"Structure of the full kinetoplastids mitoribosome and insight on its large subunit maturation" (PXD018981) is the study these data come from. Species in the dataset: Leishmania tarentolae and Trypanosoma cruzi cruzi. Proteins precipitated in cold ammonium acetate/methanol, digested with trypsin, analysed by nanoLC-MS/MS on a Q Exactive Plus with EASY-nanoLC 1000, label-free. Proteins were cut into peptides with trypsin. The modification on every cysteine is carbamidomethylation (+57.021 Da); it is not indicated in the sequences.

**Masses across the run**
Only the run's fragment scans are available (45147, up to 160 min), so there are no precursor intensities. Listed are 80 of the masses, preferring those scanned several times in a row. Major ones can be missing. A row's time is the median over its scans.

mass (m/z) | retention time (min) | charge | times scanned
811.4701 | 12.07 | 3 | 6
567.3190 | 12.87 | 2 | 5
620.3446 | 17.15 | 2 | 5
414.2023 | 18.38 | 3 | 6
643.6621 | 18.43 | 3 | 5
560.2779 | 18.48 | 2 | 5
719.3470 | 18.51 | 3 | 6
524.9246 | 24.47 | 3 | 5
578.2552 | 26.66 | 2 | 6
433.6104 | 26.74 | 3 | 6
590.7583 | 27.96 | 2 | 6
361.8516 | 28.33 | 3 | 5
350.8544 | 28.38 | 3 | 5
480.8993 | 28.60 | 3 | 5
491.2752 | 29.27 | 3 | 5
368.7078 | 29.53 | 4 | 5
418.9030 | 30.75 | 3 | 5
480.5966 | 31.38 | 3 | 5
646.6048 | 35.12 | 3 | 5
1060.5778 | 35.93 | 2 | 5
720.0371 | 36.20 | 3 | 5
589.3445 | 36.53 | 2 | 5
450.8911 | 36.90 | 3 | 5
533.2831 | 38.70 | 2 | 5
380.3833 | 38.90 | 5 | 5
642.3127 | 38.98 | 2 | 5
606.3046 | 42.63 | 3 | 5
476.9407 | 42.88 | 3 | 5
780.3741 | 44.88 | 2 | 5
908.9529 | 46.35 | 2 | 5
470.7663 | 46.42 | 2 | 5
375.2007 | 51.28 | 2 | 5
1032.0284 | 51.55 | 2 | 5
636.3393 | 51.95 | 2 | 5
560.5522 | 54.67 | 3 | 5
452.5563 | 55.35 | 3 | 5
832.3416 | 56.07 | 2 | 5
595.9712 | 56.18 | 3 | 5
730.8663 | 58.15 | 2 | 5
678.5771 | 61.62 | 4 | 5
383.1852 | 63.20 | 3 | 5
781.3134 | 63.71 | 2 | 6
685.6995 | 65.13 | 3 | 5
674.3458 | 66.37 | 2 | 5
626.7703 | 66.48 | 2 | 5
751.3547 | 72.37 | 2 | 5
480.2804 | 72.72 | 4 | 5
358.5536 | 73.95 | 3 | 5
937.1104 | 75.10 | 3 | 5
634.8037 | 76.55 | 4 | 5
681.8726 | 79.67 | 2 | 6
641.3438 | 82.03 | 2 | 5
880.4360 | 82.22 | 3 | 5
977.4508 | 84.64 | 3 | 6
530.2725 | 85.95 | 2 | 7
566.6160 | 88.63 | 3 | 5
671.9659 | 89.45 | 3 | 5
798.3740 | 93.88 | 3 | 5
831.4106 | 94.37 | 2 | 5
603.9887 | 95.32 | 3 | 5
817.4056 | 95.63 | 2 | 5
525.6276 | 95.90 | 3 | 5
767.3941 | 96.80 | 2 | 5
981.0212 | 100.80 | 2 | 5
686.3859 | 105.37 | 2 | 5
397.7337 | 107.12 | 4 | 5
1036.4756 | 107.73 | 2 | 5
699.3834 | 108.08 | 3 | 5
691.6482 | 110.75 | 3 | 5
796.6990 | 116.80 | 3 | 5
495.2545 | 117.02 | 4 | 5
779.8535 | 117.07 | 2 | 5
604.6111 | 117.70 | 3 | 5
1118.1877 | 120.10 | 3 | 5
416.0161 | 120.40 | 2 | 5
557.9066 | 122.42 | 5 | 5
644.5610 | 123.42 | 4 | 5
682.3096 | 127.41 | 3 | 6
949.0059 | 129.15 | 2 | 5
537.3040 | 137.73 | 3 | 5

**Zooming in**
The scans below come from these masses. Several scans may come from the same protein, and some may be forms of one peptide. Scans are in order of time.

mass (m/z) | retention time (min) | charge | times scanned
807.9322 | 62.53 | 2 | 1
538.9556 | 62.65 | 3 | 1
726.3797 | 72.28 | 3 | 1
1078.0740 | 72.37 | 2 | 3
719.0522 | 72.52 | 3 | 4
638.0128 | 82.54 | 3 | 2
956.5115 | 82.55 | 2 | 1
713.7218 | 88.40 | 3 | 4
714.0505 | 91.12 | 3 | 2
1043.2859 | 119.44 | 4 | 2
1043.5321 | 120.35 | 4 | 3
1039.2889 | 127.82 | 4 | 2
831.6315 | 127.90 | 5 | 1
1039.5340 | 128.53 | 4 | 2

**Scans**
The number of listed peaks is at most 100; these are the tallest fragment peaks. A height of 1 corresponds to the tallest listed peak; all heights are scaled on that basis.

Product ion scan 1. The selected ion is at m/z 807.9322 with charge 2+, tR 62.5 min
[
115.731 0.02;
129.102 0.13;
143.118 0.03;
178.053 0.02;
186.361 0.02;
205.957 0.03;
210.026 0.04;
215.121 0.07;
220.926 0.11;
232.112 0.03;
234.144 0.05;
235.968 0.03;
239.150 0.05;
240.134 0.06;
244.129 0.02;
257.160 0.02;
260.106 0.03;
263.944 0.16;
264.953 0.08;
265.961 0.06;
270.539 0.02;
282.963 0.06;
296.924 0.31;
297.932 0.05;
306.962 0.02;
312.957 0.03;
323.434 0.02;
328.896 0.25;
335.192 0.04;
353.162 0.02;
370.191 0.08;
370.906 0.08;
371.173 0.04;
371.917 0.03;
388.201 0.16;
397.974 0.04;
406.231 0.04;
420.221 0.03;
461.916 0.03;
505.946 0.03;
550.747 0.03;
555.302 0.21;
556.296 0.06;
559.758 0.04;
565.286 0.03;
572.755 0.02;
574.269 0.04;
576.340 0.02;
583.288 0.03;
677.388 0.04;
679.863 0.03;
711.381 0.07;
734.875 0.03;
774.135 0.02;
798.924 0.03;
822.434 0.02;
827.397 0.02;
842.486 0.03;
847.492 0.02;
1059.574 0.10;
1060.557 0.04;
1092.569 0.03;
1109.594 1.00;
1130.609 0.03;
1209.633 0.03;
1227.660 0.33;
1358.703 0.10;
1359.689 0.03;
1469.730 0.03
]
Peptide call: KQMPAPDVATVAATSK
How sure: near certain, 99%
Protein: dihydrolipoyllysine-residue acetyltransferase (ECC02_005820, A0A7J6Y4U5, Trypanosoma cruzi)
Peaks accounted for:
* 129.102 = y1-H2O
* 234.144 = y2
* 239.150 = b2-H2O
* 240.134 = b2-NH3
* 244.129 = int AAT
* 257.160 = b2
* 335.192 = y3
* 370.191 = b3-H2O
* 371.173 = b3-NH3
* 388.201 = b3
* 406.231 = y4
* 556.296 = b5
* 576.340 = y6
* 677.388 = y7
* 679.863 = y14²⁺
* 734.875 = b15²⁺
* 798.924 = p-H2O²⁺
* 847.492 = y9
* 1059.574 = y11
* 1130.609 = y12
* 1209.633 = b12
* 1227.660 = y13
* 1358.703 = y14
* 1469.730 = y15-NH3

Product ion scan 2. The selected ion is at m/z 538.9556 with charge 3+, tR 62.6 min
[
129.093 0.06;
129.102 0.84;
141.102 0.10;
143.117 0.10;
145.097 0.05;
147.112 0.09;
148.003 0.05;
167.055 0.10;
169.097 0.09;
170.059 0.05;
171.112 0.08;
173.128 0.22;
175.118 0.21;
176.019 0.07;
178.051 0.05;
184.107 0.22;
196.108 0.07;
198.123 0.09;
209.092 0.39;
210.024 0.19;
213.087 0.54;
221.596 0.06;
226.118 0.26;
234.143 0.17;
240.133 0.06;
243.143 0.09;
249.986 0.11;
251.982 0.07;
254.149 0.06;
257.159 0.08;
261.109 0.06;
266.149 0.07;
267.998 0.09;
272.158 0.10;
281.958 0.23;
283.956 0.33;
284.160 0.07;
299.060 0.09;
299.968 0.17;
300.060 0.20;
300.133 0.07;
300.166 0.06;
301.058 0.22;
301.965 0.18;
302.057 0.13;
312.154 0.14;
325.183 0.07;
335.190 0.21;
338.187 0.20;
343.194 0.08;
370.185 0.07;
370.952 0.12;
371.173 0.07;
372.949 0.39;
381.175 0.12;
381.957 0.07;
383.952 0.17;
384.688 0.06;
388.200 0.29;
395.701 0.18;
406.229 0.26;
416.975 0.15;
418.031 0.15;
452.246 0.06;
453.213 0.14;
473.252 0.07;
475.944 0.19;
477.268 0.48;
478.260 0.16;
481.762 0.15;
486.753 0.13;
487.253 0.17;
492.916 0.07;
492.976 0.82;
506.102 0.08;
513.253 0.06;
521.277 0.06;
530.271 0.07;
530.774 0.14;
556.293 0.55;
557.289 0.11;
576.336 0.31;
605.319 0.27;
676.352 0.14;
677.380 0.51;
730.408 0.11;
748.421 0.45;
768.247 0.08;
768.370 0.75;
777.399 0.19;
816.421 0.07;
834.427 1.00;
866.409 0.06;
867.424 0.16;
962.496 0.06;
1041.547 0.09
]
Same neutral mass as scan 1, in a different charge state and at about the same time. Recurring here: that scan's b2, b3, b5, y2, y3, y4, y6 and y7.
Peptide call: KQMPAPDVATVAATSK
How sure: near certain, 99%
Protein: dihydrolipoyllysine-residue acetyltransferase (ECC02_005820, A0A7J6Y4U5, Trypanosoma cruzi)
Peaks accounted for:
* 129.102 = y1-H2O
* 147.112 = y1
* 234.143 = y2
* 240.133 = b2-NH3
* 254.149 = int VAT-H2O
* 257.159 = b2
* 266.149 = int PAP
* 272.158 = int VAT
* 312.154 = int PDV
* 335.190 = y3
* 370.185 = b3-H2O
* 371.173 = b3-NH3
* 381.175 = int PAPD
* 384.688 = b7²⁺
* 388.200 = b3
* 406.229 = y4
* 473.252 = y10-NH3²⁺
* 477.268 = y5
* 481.762 = y10²⁺
* 521.277 = y11-H2O²⁺
* 556.293 = b5
* 557.289 = y12-NH3²⁺
* 576.336 = y6
* 605.319 = b12²⁺
* 677.380 = y7
* 730.408 = y8-H2O
* 748.421 = y8
* 768.370 = b7
* 867.424 = b8
* 1041.547 = y11-H2O

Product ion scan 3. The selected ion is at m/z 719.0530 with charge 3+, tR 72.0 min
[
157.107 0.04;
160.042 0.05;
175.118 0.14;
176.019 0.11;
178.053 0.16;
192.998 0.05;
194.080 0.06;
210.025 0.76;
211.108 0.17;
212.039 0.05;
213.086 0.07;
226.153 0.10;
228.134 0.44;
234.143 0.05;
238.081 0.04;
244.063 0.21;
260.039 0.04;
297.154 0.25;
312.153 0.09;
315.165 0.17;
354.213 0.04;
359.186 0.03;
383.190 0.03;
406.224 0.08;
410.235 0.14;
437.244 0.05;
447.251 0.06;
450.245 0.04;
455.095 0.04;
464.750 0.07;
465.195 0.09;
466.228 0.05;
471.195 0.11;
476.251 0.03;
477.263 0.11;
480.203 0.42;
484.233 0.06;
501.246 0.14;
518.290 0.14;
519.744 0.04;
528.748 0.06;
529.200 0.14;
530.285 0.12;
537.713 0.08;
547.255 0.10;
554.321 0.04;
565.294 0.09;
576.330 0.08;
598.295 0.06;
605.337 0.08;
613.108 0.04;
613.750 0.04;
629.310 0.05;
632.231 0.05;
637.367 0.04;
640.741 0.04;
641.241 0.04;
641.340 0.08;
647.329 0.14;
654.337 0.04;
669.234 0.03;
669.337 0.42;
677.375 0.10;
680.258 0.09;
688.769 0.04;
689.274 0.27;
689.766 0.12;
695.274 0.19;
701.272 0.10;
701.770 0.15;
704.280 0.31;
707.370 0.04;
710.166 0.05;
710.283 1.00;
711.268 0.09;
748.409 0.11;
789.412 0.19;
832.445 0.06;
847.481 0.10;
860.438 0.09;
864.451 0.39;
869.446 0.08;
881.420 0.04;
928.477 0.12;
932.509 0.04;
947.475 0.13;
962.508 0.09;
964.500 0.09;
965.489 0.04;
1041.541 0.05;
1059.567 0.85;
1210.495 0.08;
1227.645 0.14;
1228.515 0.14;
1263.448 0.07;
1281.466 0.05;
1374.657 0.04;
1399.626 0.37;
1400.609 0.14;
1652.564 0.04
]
Relative to scan 1, this peptide measures about 540.29 Da heavier. Shared peaks include that scan's y2, y4, y6, y7, y9, y11 and y13. Shifted by that mass: that scan's b3 to 928.477 (b8 here).
Peptide call: VQSIPKQM[Oxidation]PAPDVATVAATSK
How sure: near certain, 99%
Protein: dihydrolipoyllysine-residue acetyltransferase (ECC02_005820, A0A7J6Y4U5, Trypanosoma cruzi)
Peaks accounted for:
* 211.108 = b2-NH3
* 228.134 = b2
* 234.143 = y2
* 297.154 = b3-H2O
* 312.153 = int PDV
* 315.165 = b3
* 354.213 = int PKQ
* 383.190 = int APDV
* 406.224 = y4
* 410.235 = b4-H2O
* 464.750 = b8²⁺
* 477.263 = y5
* 484.233 = int PDVAT
* 501.246 = int PKQM[Oxidation]
* 530.285 = y11²⁺
* 576.330 = y6
* 598.295 = int PKQM[Oxidation]P
* 669.337 = int PKQM[Oxidation]PA
* 677.375 = y7
* 748.409 = y8
* 832.445 = y17-CH4SO²⁺
* 847.481 = y9
* 864.451 = y17²⁺
* 928.477 = b8
* 932.509 = y19-CH4SO²⁺
* 962.508 = y10
* 964.500 = y19²⁺
* 1041.541 = y11-H2O
* 1059.567 = y11
* 1227.645 = y13
* 1374.657 = y14

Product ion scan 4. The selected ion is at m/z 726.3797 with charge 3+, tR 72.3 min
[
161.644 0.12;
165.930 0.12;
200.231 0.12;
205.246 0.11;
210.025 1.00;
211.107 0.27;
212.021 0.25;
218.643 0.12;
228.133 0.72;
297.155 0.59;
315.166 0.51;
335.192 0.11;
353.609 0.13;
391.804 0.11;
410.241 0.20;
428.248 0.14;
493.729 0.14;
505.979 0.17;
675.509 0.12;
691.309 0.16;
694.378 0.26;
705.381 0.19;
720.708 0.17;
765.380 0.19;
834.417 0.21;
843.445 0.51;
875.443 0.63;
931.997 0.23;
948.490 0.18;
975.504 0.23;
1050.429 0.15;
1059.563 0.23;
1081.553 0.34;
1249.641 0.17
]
Peptide call: VQSIPKQM[Oxidation]PAPDVATVAATSK plus a sodium ion in place of a proton (+21.982 Da), site not determined
How sure: toss-up, 40%
Protein: dihydrolipoyllysine-residue acetyltransferase (ECC02_005820, A0A7J6Y4U5, Trypanosoma cruzi), if the peptide is right
Peaks accounted for:
* 211.107 = b2-NH3
* 228.133 = b2
* 297.155 = b3-H2O
* 315.166 = b3
* 335.192 = y3
* 410.241 = b4-H2O
* 428.248 = b4
* 720.708 = p-NH3³⁺
* 843.445 = y17-CH4SO²⁺
* 875.443 = y17²⁺
* 931.997 = y18²⁺
* 975.504 = y19²⁺
* 1081.553 = y11
* 1249.641 = y13

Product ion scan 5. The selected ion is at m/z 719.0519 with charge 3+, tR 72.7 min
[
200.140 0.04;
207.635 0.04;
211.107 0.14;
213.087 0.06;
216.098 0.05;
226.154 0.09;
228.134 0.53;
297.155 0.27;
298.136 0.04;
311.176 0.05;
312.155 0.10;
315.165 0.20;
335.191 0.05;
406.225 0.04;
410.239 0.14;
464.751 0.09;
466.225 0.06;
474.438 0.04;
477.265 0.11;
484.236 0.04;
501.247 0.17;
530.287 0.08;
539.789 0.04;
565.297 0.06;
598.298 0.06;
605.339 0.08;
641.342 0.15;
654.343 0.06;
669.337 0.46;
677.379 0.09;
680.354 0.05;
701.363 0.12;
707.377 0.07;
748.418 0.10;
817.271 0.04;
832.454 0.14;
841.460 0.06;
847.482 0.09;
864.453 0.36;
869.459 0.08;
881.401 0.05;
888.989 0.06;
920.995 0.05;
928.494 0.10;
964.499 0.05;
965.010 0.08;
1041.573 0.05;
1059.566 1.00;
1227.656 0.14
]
The same precursor as scan 3. The peaks in common include scan 3's y7, y8, y9, y11, y11²⁺, y13, y17²⁺ and y19²⁺.
Peptide call: VQSIPKQM[Oxidation]PAPDVATVAATSK
How sure: near certain, 99%
Protein: dihydrolipoyllysine-residue acetyltransferase (ECC02_005820, A0A7J6Y4U5, Trypanosoma cruzi)
Peaks accounted for:
* 200.140 = a2
* 211.107 = b2-NH3
* 213.087 = int PD
* 216.098 = int QS
* 226.154 = int PK
* 228.134 = b2
* 297.155 = b3-H2O
* 298.136 = b3-NH3
* 312.155 = int PDV
* 315.165 = b3
* 335.191 = y3
* 406.225 = y4
* 410.239 = b4-H2O
* 464.751 = b8²⁺
* 477.265 = y5
* 484.236 = int PDVAT
* 501.247 = int PKQM[Oxidation]
* 530.287 = y11²⁺
* 539.789 = b10-H2O²⁺
* 598.298 = int PKQM[Oxidation]P
* 669.337 = int PKQM[Oxidation]PA
* 677.379 = y7
* 748.418 = y8
* 832.454 = y17-CH4SO²⁺
* 847.482 = y9
* 864.453 = y17²⁺
* 888.989 = y18-CH4SO²⁺
* 920.995 = y18²⁺
* 928.494 = b8
* 964.499 = y19²⁺
* 1059.566 = y11
* 1227.656 = y13

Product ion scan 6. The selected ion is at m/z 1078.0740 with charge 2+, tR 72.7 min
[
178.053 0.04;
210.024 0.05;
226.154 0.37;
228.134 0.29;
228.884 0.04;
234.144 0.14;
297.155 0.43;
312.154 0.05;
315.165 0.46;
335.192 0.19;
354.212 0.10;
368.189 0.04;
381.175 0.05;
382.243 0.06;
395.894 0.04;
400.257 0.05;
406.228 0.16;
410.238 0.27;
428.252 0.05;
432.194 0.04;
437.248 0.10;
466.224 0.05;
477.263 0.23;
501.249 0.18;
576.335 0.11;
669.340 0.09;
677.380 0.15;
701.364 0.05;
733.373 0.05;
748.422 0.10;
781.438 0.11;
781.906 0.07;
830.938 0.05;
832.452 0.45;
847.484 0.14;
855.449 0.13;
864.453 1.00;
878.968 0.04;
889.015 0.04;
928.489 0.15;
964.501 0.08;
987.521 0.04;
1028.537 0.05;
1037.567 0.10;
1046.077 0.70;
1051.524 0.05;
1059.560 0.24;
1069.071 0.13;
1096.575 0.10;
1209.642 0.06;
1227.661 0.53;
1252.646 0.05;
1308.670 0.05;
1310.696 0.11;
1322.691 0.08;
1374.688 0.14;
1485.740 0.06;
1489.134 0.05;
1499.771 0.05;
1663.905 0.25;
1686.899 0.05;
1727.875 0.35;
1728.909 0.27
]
The same neutral mass as scan 5, in a different charge state and at about the same time. The peaks in common include scan 5's y5, y7, y8, y9, y11, y13, y17²⁺ and y19²⁺.
Peptide call: VQSIPKQM[Oxidation]PAPDVATVAATSK
How sure: near certain, 99%
Protein: dihydrolipoyllysine-residue acetyltransferase (ECC02_005820, A0A7J6Y4U5, Trypanosoma cruzi)
Peaks accounted for:
* 226.154 = int PK
* 228.134 = b2
* 234.144 = y2
* 297.155 = b3-H2O
* 312.154 = int PDV
* 315.165 = b3
* 335.192 = y3
* 354.212 = int PKQ
* 381.175 = int PAPD
* 400.257 = a4
* 406.228 = y4
* 410.238 = b4-H2O
* 428.252 = b4
* 477.263 = y5
* 501.249 = int PKQM[Oxidation]
* 576.335 = y6
* 669.340 = int PKQM[Oxidation]PA
* 677.380 = y7
* 748.422 = y8
* 781.906 = b15-NH3²⁺
* 830.938 = b16-H2O²⁺
* 832.452 = y17-CH4SO²⁺
* 847.484 = y9
* 855.449 = y17-H2O²⁺
* 864.453 = y17²⁺
* 928.489 = b8
* 964.501 = y19²⁺
* 1028.537 = y20²⁺
* 1046.077 = p-CH4SO²⁺
* 1059.560 = y11
* 1069.071 = p-H2O²⁺
* 1096.575 = b10
* 1209.642 = y13-H2O
* 1227.661 = y13
* 1308.670 = b12
* 1310.696 = y14-CH4SO
* 1374.688 = y14
* 1485.740 = y15-NH3
* 1663.905 = y17-CH4SO
* 1727.875 = y17

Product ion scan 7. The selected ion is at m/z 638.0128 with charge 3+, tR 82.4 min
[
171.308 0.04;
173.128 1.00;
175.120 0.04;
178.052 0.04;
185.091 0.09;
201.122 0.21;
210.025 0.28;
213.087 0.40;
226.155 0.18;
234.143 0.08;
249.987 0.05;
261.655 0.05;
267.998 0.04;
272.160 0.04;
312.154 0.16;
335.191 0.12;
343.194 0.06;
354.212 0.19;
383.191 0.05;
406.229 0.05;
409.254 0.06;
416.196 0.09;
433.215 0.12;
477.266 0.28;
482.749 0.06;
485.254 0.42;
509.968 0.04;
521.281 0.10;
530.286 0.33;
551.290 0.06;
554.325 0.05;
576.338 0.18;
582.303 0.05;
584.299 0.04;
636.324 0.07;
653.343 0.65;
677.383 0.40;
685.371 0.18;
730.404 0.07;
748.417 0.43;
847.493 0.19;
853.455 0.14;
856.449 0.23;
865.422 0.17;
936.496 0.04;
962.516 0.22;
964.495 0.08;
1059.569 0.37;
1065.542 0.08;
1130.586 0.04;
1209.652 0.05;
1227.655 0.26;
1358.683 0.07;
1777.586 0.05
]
Compared with scan 1, this peptide measures about 297.17 Da heavier. Recurring here: that scan's y4, y6, y7, y9, y11, y12, y13 and y14. Moved by the same mass: that scan's b2 to 554.325 (b5 here), b3 to 685.371 (b6 here), b5 to 853.455 (b8 here).
Peptide call: SIPKQMPAPDVATVAATSK
How sure: near certain, 99%
Protein: dihydrolipoyllysine-residue acetyltransferase (ECC02_005820, A0A7J6Y4U5, Trypanosoma cruzi)
Peaks accounted for:
* 173.128 = a2
* 185.091 = int PD-CO
* 201.122 = b2
* 213.087 = int PD
* 226.155 = int PK
* 234.143 = y2
* 272.160 = int VAT
* 312.154 = int PDV
* 335.191 = y3
* 343.194 = b6²⁺
* 354.212 = int PKQ
* 383.191 = int APDV
* 406.229 = y4
* 477.266 = y5
* 485.254 = int PKQM
* 521.281 = y11-H2O²⁺
* 530.286 = y11²⁺
* 554.325 = b5
* 576.338 = y6
* 582.303 = int PKQMP
* 653.343 = int PKQMPA
* 677.383 = y7
* 685.371 = b6
* 730.404 = y8-H2O
* 748.417 = y8
* 847.493 = y9
* 853.455 = b8
* 856.449 = y17²⁺
* 962.516 = y10
* 1059.569 = y11
* 1065.542 = b10
* 1130.586 = y12
* 1209.652 = y13-H2O
* 1227.655 = y13
* 1358.683 = y14

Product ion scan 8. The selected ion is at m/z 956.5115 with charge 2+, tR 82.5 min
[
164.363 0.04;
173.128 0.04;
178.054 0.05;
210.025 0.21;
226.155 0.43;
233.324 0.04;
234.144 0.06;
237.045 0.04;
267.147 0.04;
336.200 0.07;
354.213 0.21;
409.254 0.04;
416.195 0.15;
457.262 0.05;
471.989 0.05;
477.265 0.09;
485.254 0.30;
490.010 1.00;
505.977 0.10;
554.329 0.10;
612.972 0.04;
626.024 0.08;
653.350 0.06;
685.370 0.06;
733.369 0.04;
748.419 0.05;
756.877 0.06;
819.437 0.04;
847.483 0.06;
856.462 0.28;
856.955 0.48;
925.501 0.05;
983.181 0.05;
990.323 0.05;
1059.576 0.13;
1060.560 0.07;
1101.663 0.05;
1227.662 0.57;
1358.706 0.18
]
Same neutral mass as scan 7, at another charge and at about the same time. Shared peaks include scan 7's y2, y5, y8, y9, y11, y13, y14 and y17²⁺.
Peptide call: SIPKQMPAPDVATVAATSK
How sure: very likely, 90%
Protein: dihydrolipoyllysine-residue acetyltransferase (ECC02_005820, A0A7J6Y4U5, Trypanosoma cruzi)
Peaks accounted for:
* 173.128 = a2
* 234.144 = y2
* 354.213 = int PKQ
* 477.265 = y5
* 485.254 = int PKQM
* 554.329 = b5
* 685.370 = b6
* 748.419 = y8
* 847.483 = y9
* 856.462 = y17²⁺
* 1059.576 = y11
* 1227.662 = y13
* 1358.706 = y14

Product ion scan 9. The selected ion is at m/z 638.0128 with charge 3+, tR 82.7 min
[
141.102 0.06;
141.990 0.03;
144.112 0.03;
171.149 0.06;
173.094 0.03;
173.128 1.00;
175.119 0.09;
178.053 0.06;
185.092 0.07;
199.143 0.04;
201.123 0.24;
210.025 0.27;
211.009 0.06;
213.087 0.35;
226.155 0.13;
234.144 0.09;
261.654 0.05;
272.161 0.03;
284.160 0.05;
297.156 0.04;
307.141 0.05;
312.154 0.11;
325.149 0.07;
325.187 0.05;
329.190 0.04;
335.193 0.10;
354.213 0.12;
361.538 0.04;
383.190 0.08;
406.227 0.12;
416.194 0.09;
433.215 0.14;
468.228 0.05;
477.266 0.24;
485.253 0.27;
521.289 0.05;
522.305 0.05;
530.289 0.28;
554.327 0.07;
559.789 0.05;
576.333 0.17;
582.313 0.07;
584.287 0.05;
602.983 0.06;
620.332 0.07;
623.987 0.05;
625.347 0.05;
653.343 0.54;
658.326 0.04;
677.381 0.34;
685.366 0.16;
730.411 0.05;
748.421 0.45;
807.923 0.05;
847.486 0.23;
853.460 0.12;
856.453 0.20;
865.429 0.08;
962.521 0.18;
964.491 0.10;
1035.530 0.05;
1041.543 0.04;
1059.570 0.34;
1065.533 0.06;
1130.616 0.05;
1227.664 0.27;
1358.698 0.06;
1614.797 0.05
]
Same precursor as scan 7 and at about the same time. Shared peaks include that scan's y8, y9, y10, y11, y11²⁺, y13, y14 and y17²⁺.
Peptide call: SIPKQMPAPDVATVAATSK
How sure: near certain, 99%
Protein: dihydrolipoyllysine-residue acetyltransferase (ECC02_005820, A0A7J6Y4U5, Trypanosoma cruzi)
Peaks accounted for:
* 173.128 = a2
* 185.092 = int PD-CO
* 201.123 = b2
* 213.087 = int PD
* 226.155 = int PK
* 234.144 = y2
* 272.161 = int VAT
* 312.154 = int PDV
* 335.193 = y3
* 354.213 = int PKQ
* 383.190 = int APDV
* 406.227 = y4
* 477.266 = y5
* 485.253 = int PKQM
* 521.289 = y11-H2O²⁺
* 530.289 = y11²⁺
* 554.327 = b5
* 576.333 = y6
* 653.343 = int PKQMPA
* 677.381 = y7
* 685.366 = b6
* 730.411 = y8-H2O
* 748.421 = y8
* 807.923 = y16²⁺
* 847.486 = y9
* 853.460 = b8
* 856.453 = y17²⁺
* 962.521 = y10
* 1041.543 = y11-H2O
* 1059.570 = y11
* 1065.533 = b10
* 1130.616 = y12
* 1227.664 = y13
* 1358.698 = y14

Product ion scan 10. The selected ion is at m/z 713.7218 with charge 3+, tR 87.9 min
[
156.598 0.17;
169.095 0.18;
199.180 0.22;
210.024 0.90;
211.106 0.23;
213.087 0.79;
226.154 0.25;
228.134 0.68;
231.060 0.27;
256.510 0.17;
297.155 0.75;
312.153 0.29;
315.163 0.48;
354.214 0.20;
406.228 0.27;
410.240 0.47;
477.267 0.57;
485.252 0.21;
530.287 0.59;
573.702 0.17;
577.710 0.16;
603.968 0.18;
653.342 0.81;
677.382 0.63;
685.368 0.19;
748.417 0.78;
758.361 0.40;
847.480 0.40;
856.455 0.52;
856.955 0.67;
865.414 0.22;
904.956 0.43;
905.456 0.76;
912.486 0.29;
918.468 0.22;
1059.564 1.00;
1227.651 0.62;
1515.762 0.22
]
Relative to scan 6, the neutral mass is about 15.99 Da lighter. The peaks in common include that scan's b3, y4, y5, y7, y8, y9, y11 and y13. Shifted by that mass, divided by the ion's charge: that scan's b8 to 912.486, y17²⁺ to 856.455.
Peptide call: VQSIPKQMPAPDVATVAATSK
How sure: near certain, 99%
Protein: dihydrolipoyllysine-residue acetyltransferase (ECC02_005820, A0A7J6Y4U5, Trypanosoma cruzi)
Peaks accounted for:
* 169.095 = int PA
* 211.106 = b2-NH3
* 213.087 = int PD
* 226.154 = int PK
* 228.134 = b2
* 297.155 = b3-H2O
* 312.153 = int PDV
* 315.163 = b3
* 354.214 = int PKQ
* 406.228 = y4
* 410.240 = b4-H2O
* 477.267 = y5
* 485.252 = int PKQM
* 530.287 = y11²⁺
* 653.342 = int PKQMPA
* 677.382 = y7
* 748.417 = y8
* 847.480 = y9
* 856.455 = y17²⁺
* 856.955 = y17²⁺+i
* 912.486 = b8
* 1059.564 = y11
* 1227.651 = y13

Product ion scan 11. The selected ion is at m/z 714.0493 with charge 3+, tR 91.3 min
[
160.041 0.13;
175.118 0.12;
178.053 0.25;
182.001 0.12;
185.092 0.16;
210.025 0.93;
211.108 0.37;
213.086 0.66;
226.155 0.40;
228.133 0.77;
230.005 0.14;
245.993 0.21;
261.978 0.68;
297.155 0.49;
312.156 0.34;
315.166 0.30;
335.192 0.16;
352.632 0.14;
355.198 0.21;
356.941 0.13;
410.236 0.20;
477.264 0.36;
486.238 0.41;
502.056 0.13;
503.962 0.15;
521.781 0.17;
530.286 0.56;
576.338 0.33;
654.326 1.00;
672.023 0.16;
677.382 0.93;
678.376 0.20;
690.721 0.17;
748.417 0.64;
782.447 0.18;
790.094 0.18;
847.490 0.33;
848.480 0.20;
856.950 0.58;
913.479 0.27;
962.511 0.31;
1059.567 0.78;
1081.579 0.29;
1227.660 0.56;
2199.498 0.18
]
Against scan 10, the neutral mass is about 0.98 Da heavier. Shared peaks include that scan's b3, y5, y7, y8, y9, y11, y11²⁺ and y13. Moved by the same mass, divided by the ion's charge: that scan's b8 to 913.479, y17²⁺ to 856.950.
Peptide call: VQSIPKQ[Deamidated]MPAPDVATVAATSK
How sure: very likely, 95%
Protein: dihydrolipoyllysine-residue acetyltransferase (ECC02_005820, A0A7J6Y4U5, Trypanosoma cruzi)
Peaks accounted for:
* 185.092 = int PD-CO
* 211.108 = b2-NH3
* 213.086 = int PD
* 226.155 = int PK
* 228.133 = b2
* 297.155 = b3-H2O
* 312.156 = int PDV
* 315.166 = b3
* 335.192 = y3
* 355.198 = int PKQ[Deamidated]
* 410.236 = b4-H2O
* 477.264 = y5
* 486.238 = int PKQ[Deamidated]M
* 521.781 = y11-NH3²⁺
* 530.286 = y11²⁺
* 576.338 = y6
* 654.326 = int PKQ[Deamidated]MPA
* 677.382 = y7
* 748.417 = y8
* 782.447 = b7
* 847.490 = y9
* 856.950 = y17²⁺
* 913.479 = b8
* 962.511 = y10
* 1059.567 = y11
* 1081.579 = b10
* 1227.660 = y13

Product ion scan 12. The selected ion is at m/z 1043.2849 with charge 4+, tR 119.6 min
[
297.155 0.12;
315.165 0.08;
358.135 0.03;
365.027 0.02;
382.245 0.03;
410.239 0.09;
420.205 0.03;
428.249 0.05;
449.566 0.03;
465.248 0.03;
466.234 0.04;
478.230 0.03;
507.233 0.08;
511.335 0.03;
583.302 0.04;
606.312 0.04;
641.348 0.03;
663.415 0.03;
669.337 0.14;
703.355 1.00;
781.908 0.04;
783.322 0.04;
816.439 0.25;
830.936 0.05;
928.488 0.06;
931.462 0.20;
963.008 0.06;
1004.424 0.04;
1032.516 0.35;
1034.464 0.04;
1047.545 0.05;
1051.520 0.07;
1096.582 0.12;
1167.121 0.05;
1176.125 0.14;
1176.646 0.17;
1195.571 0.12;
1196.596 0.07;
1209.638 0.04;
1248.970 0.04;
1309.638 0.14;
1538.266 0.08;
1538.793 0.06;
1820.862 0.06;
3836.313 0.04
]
Against scan 6, this peptide measures about 2014.98 Da heavier. Shared peaks include that scan's b3, b4, b8 and b10.
Peptide call: VQSIPKQM[Oxidation]PAPDVATVAATSKLTPAVNENYTDIPVSNMR
How sure: very likely, 90%
Protein: dihydrolipoyllysine-residue acetyltransferase (ECC02_005820, A0A7J6Y4U5, Trypanosoma cruzi)
Peaks accounted for:
* 297.155 = b3-H2O
* 315.165 = b3
* 358.135 = int NEN
* 410.239 = b4-H2O
* 420.205 = y3
* 428.249 = b4
* 466.234 = y8²⁺
* 507.233 = y4
* 606.312 = y5
* 669.337 = int PKQM[Oxidation]PA
* 703.355 = y6
* 781.908 = b15-NH3²⁺
* 816.439 = y7
* 830.936 = b16-H2O²⁺
* 928.488 = b8
* 931.462 = y8
* 1032.516 = y9
* 1096.582 = b10
* 1167.121 = b23-H2O²⁺
* 1176.125 = b23²⁺
* 1195.571 = y10
* 1309.638 = y11

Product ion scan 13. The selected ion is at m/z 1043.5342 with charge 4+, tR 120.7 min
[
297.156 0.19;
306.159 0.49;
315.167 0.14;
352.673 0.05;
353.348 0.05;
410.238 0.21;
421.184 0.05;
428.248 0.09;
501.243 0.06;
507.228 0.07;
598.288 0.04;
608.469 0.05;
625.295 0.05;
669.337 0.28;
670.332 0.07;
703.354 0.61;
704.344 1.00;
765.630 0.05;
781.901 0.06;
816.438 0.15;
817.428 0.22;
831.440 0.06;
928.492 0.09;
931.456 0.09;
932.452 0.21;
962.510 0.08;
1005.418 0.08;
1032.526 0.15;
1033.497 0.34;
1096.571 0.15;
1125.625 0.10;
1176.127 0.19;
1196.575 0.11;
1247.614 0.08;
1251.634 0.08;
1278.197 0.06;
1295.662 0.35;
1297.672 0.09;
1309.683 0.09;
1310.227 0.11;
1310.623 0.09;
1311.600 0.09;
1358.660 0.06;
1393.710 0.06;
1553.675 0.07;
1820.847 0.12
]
Relative to scan 12, this peptide measures about 1.00 Da heavier. Recurring here: that scan's b3, b4, b8, b10 and b23²⁺. Moved by the same mass: scan 12's y6 to 704.344, y7 to 817.428, y8 to 932.452, y9 to 1033.497, y10 to 1196.575.
Peptide call: VQSIPKQM[Oxidation]PAPDVATVAATSKLTPAVNENYTDIPVSN[Deamidated]MR
How sure: very likely, 90%
Protein: dihydrolipoyllysine-residue acetyltransferase (ECC02_005820, A0A7J6Y4U5, Trypanosoma cruzi)
Peaks accounted for:
* 297.156 = b3-H2O
* 306.159 = y2
* 315.167 = b3
* 352.673 = y6²⁺
* 410.238 = b4-H2O
* 421.184 = y3
* 428.248 = b4
* 625.295 = int PAVNEN
* 669.337 = int PKQM[Oxidation]PA
* 704.344 = y6
* 781.901 = b15-NH3²⁺
* 817.428 = y7
* 831.440 = b16-NH3²⁺
* 928.492 = b8
* 932.452 = y8
* 1033.497 = y9
* 1096.571 = b10
* 1125.625 = b22²⁺
* 1176.127 = b23²⁺
* 1196.575 = y10
* 1310.623 = y11
* 1553.675 = y13
* 1820.847 = y16

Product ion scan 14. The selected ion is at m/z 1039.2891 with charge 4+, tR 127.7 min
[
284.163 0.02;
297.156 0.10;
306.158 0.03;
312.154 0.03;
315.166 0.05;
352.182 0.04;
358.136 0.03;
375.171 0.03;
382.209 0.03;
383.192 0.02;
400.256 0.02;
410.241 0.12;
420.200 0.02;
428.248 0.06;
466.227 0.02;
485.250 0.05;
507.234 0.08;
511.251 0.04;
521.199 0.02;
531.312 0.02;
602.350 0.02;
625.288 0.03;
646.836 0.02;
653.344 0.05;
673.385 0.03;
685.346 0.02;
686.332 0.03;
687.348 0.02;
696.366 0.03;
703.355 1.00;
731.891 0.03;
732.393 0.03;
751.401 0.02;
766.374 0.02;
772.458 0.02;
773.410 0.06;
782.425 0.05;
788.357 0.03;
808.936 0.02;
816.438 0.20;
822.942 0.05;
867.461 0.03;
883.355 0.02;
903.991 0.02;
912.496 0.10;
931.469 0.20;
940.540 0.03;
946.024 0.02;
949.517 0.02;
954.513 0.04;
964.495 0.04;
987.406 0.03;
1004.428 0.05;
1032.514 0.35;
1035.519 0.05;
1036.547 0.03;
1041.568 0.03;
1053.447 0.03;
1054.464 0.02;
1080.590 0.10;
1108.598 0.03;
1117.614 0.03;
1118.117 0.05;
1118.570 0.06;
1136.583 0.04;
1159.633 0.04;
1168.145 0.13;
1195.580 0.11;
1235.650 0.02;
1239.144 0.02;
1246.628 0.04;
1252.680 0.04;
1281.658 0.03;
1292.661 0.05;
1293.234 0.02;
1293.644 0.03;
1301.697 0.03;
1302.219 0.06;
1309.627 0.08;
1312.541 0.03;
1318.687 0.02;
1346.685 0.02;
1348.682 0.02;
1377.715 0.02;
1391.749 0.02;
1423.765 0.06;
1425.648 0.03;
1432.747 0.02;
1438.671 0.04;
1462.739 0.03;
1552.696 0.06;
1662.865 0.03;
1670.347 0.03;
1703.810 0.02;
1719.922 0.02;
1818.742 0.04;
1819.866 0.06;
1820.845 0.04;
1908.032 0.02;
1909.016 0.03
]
Compared with scan 12, the neutral mass is about 15.98 Da lighter. Recurring here: scan 12's y3, y4, y6, y7, y8, y9, y10 and y11. Moved by the same mass, divided by the ion's charge: that scan's b8 to 912.496, b10 to 1080.590, b23²⁺ to 1168.145.
Peptide call: VQSIPKQMPAPDVATVAATSKLTPAVNENYTDIPVSNMR
How sure: near certain, 99%
Protein: dihydrolipoyllysine-residue acetyltransferase (ECC02_005820, A0A7J6Y4U5, Trypanosoma cruzi)
Peaks accounted for:
* 284.163 = int PVS
* 297.156 = b3-H2O
* 306.158 = y2
* 312.154 = int PDV
* 315.166 = b3
* 352.182 = y6²⁺
* 358.136 = int NEN
* 382.209 = int PAVN
* 383.192 = int APDV
* 400.256 = a4
* 410.241 = b4-H2O
* 420.200 = y3
* 428.248 = b4
* 485.250 = int PKQM
* 507.234 = y4
* 511.251 = int PAVNE
* 521.199 = int NENY
* 646.836 = b12²⁺
* 653.344 = int PKQMPA
* 685.346 = y6-H2O
* 686.332 = y6-NH3
* 696.366 = b13²⁺
* 703.355 = y6
* 731.891 = b14²⁺
* 732.393 = b14²⁺+i
* 773.410 = b15-H2O²⁺
* 782.425 = b15²⁺
* 816.438 = y7
* 822.942 = b16-H2O²⁺
* 867.461 = b17²⁺
* 912.496 = b8
* 931.469 = y8
* 1032.514 = y9
* 1080.590 = b10
* 1108.598 = b22-H2O²⁺
* 1117.614 = b22²⁺
* 1118.117 = b22²⁺+i
* 1159.633 = b11-H2O
* 1168.145 = b23²⁺
* 1195.580 = y10
* 1246.628 = y23²⁺
* 1292.661 = b12
* 1301.697 = b26²⁺
* 1309.627 = y11
* 1346.685 = y25²⁺
* 1391.749 = b13
* 1438.671 = y12
* 1552.696 = y13
* 1662.865 = b16
* 1819.866 = y16

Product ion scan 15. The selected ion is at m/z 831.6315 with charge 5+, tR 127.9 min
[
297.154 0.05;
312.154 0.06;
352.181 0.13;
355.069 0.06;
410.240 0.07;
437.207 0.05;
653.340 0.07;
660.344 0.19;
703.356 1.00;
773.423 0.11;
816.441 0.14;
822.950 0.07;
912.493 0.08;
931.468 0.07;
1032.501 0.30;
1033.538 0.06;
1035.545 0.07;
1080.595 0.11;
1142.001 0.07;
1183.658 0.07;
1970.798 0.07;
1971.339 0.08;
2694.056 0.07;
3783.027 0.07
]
Same neutral mass as scan 14, in a different charge state and at about the same time. Recurring here: scan 14's b8, b10, y6, y6²⁺, y7 and y8.
Peptide call: VQSIPKQMPAPDVATVAATSKLTPAVNENYTDIPVSNMR
How sure: toss-up, 60%
Protein: dihydrolipoyllysine-residue acetyltransferase (ECC02_005820, A0A7J6Y4U5, Trypanosoma cruzi), if the peptide is right
Peaks accounted for:
* 297.154 = b3-H2O
* 312.154 = int PDV
* 352.181 = y6²⁺
* 410.240 = b4-H2O
* 653.340 = int PKQMPA
* 703.356 = y6
* 816.441 = y7
* 822.950 = b16-H2O²⁺
* 912.493 = b8
* 931.468 = y8
* 1080.595 = b10

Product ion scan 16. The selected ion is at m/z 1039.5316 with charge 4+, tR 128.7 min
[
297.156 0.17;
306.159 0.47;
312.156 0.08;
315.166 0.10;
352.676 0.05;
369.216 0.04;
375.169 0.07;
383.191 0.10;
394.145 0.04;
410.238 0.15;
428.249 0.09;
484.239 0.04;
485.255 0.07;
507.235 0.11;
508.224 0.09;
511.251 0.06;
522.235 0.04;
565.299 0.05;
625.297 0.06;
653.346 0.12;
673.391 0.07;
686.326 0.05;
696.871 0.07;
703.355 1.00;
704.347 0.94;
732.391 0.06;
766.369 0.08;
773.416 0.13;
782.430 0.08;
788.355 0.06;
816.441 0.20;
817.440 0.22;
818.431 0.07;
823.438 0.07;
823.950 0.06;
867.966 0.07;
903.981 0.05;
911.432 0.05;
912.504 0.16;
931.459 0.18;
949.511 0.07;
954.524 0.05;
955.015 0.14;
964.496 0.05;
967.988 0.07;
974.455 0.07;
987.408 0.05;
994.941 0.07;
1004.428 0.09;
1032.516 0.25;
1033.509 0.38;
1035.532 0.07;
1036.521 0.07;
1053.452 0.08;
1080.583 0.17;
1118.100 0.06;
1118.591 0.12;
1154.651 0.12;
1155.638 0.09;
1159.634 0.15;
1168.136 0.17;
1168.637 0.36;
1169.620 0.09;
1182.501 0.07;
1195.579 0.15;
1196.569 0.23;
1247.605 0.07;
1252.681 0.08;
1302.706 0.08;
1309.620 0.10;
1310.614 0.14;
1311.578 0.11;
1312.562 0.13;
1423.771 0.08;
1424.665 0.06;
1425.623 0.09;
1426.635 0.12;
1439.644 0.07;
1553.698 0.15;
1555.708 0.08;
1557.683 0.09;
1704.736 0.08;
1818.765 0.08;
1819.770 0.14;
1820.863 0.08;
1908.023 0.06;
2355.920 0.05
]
Against scan 14, the neutral mass is about 0.97 Da heavier. Shared peaks include that scan's b23²⁺, y2, y4, y6, y7, y8, y9 and y10. Moved by the same mass: scan 14's y11 to 1310.614, y12 to 1439.644, y13 to 1553.698, y16 to 1820.863.
Peptide call: VQSIPKQMPAPDVATVAATSKLTPAVNEN[Deamidated]YTDIPVSNMR
How sure: likely, 80%
Could also be: VQSIPKQMPAPDVATVAATSKLTPAVN[Deamidated]ENYTDIPVSNMR [long shot, 10%]
Localization is not certain.
Protein: dihydrolipoyllysine-residue acetyltransferase (ECC02_005820, A0A7J6Y4U5, Trypanosoma cruzi)
Peaks accounted for (best match):
* 297.156 = b3-H2O
* 306.159 = y2
* 312.156 = int PDV
* 315.166 = b3
* 369.216 = int TPAV
* 383.191 = int APDV
* 410.238 = b4-H2O
* 428.249 = b4
* 484.239 = int PDVAT
* 485.255 = int PKQM
* 507.235 = y4
* 511.251 = int PAVNE
* 653.346 = int PKQMPA
* 686.326 = y6-NH3
* 703.355 = y6
* 773.416 = b15-H2O²⁺
* 816.441 = y7
* 823.438 = b16-NH3²⁺
* 912.504 = b8
* 931.459 = y8
* 1032.516 = y9
* 1080.583 = b10
* 1159.634 = b11-H2O
* 1168.136 = b23²⁺
* 1168.637 = b23²⁺+i
* 1195.579 = y10
* 1310.614 = y11
* 1439.644 = y12
* 1553.698 = y13
* 1820.863 = y16

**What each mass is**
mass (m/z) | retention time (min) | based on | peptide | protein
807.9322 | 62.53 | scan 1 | KQMPAPDVATVAATSK | dihydrolipoyllysine-residue acetyltransferase (A0A7J6Y4U5)
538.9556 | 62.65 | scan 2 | KQMPAPDVATVAATSK | dihydrolipoyllysine-residue acetyltransferase (A0A7J6Y4U5)
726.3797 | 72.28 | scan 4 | VQSIPKQM[Oxidation]PAPDVATVAATSK, carrying a sodium ion in place of a proton (+21.982 Da) at an undetermined site (only a guess) | dihydrolipoyllysine-residue acetyltransferase (A0A7J6Y4U5), if the peptide is right
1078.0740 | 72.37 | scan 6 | VQSIPKQM[Oxidation]PAPDVATVAATSK | dihydrolipoyllysine-residue acetyltransferase (A0A7J6Y4U5)
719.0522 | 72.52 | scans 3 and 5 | VQSIPKQM[Oxidation]PAPDVATVAATSK | dihydrolipoyllysine-residue acetyltransferase (A0A7J6Y4U5)
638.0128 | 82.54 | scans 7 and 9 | SIPKQMPAPDVATVAATSK | dihydrolipoyllysine-residue acetyltransferase (A0A7J6Y4U5)
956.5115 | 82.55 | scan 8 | SIPKQMPAPDVATVAATSK | dihydrolipoyllysine-residue acetyltransferase (A0A7J6Y4U5)
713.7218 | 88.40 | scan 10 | VQSIPKQMPAPDVATVAATSK | dihydrolipoyllysine-residue acetyltransferase (A0A7J6Y4U5)
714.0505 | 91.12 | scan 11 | VQSIPKQ[Deamidated]MPAPDVATVAATSK | dihydrolipoyllysine-residue acetyltransferase (A0A7J6Y4U5)
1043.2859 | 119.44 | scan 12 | VQSIPKQM[Oxidation]PAPDVATVAATSKLTPAVNENYTDIPVSNMR | dihydrolipoyllysine-residue acetyltransferase (A0A7J6Y4U5)
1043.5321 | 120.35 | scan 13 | VQSIPKQM[Oxidation]PAPDVATVAATSKLTPAVNENYTDIPVSN[Deamidated]MR | dihydrolipoyllysine-residue acetyltransferase (A0A7J6Y4U5)
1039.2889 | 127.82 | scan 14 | VQSIPKQMPAPDVATVAATSKLTPAVNENYTDIPVSNMR | dihydrolipoyllysine-residue acetyltransferase (A0A7J6Y4U5)
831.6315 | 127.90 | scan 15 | VQSIPKQMPAPDVATVAATSKLTPAVNENYTDIPVSNMR (uncertain) | dihydrolipoyllysine-residue acetyltransferase (A0A7J6Y4U5), if the peptide is right
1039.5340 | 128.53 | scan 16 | VQSIPKQMPAPDVATVAATSKLTPAVNEN[Deamidated]YTDIPVSNMR (site uncertain) | dihydrolipoyllysine-residue acetyltransferase (A0A7J6Y4U5)

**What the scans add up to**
- Scans 1, 2, 3, 5, 6, 7, 8, 9, 10, 11, 12, 13, 14 and 16: 4 peptides of dihydrolipoyllysine-residue acetyltransferase (ECC02_005820, A0A7J6Y4U5, Trypanosoma cruzi). These scans cover residues 208-246 of its 471 residues. Scans 4 and 15 may belong here too.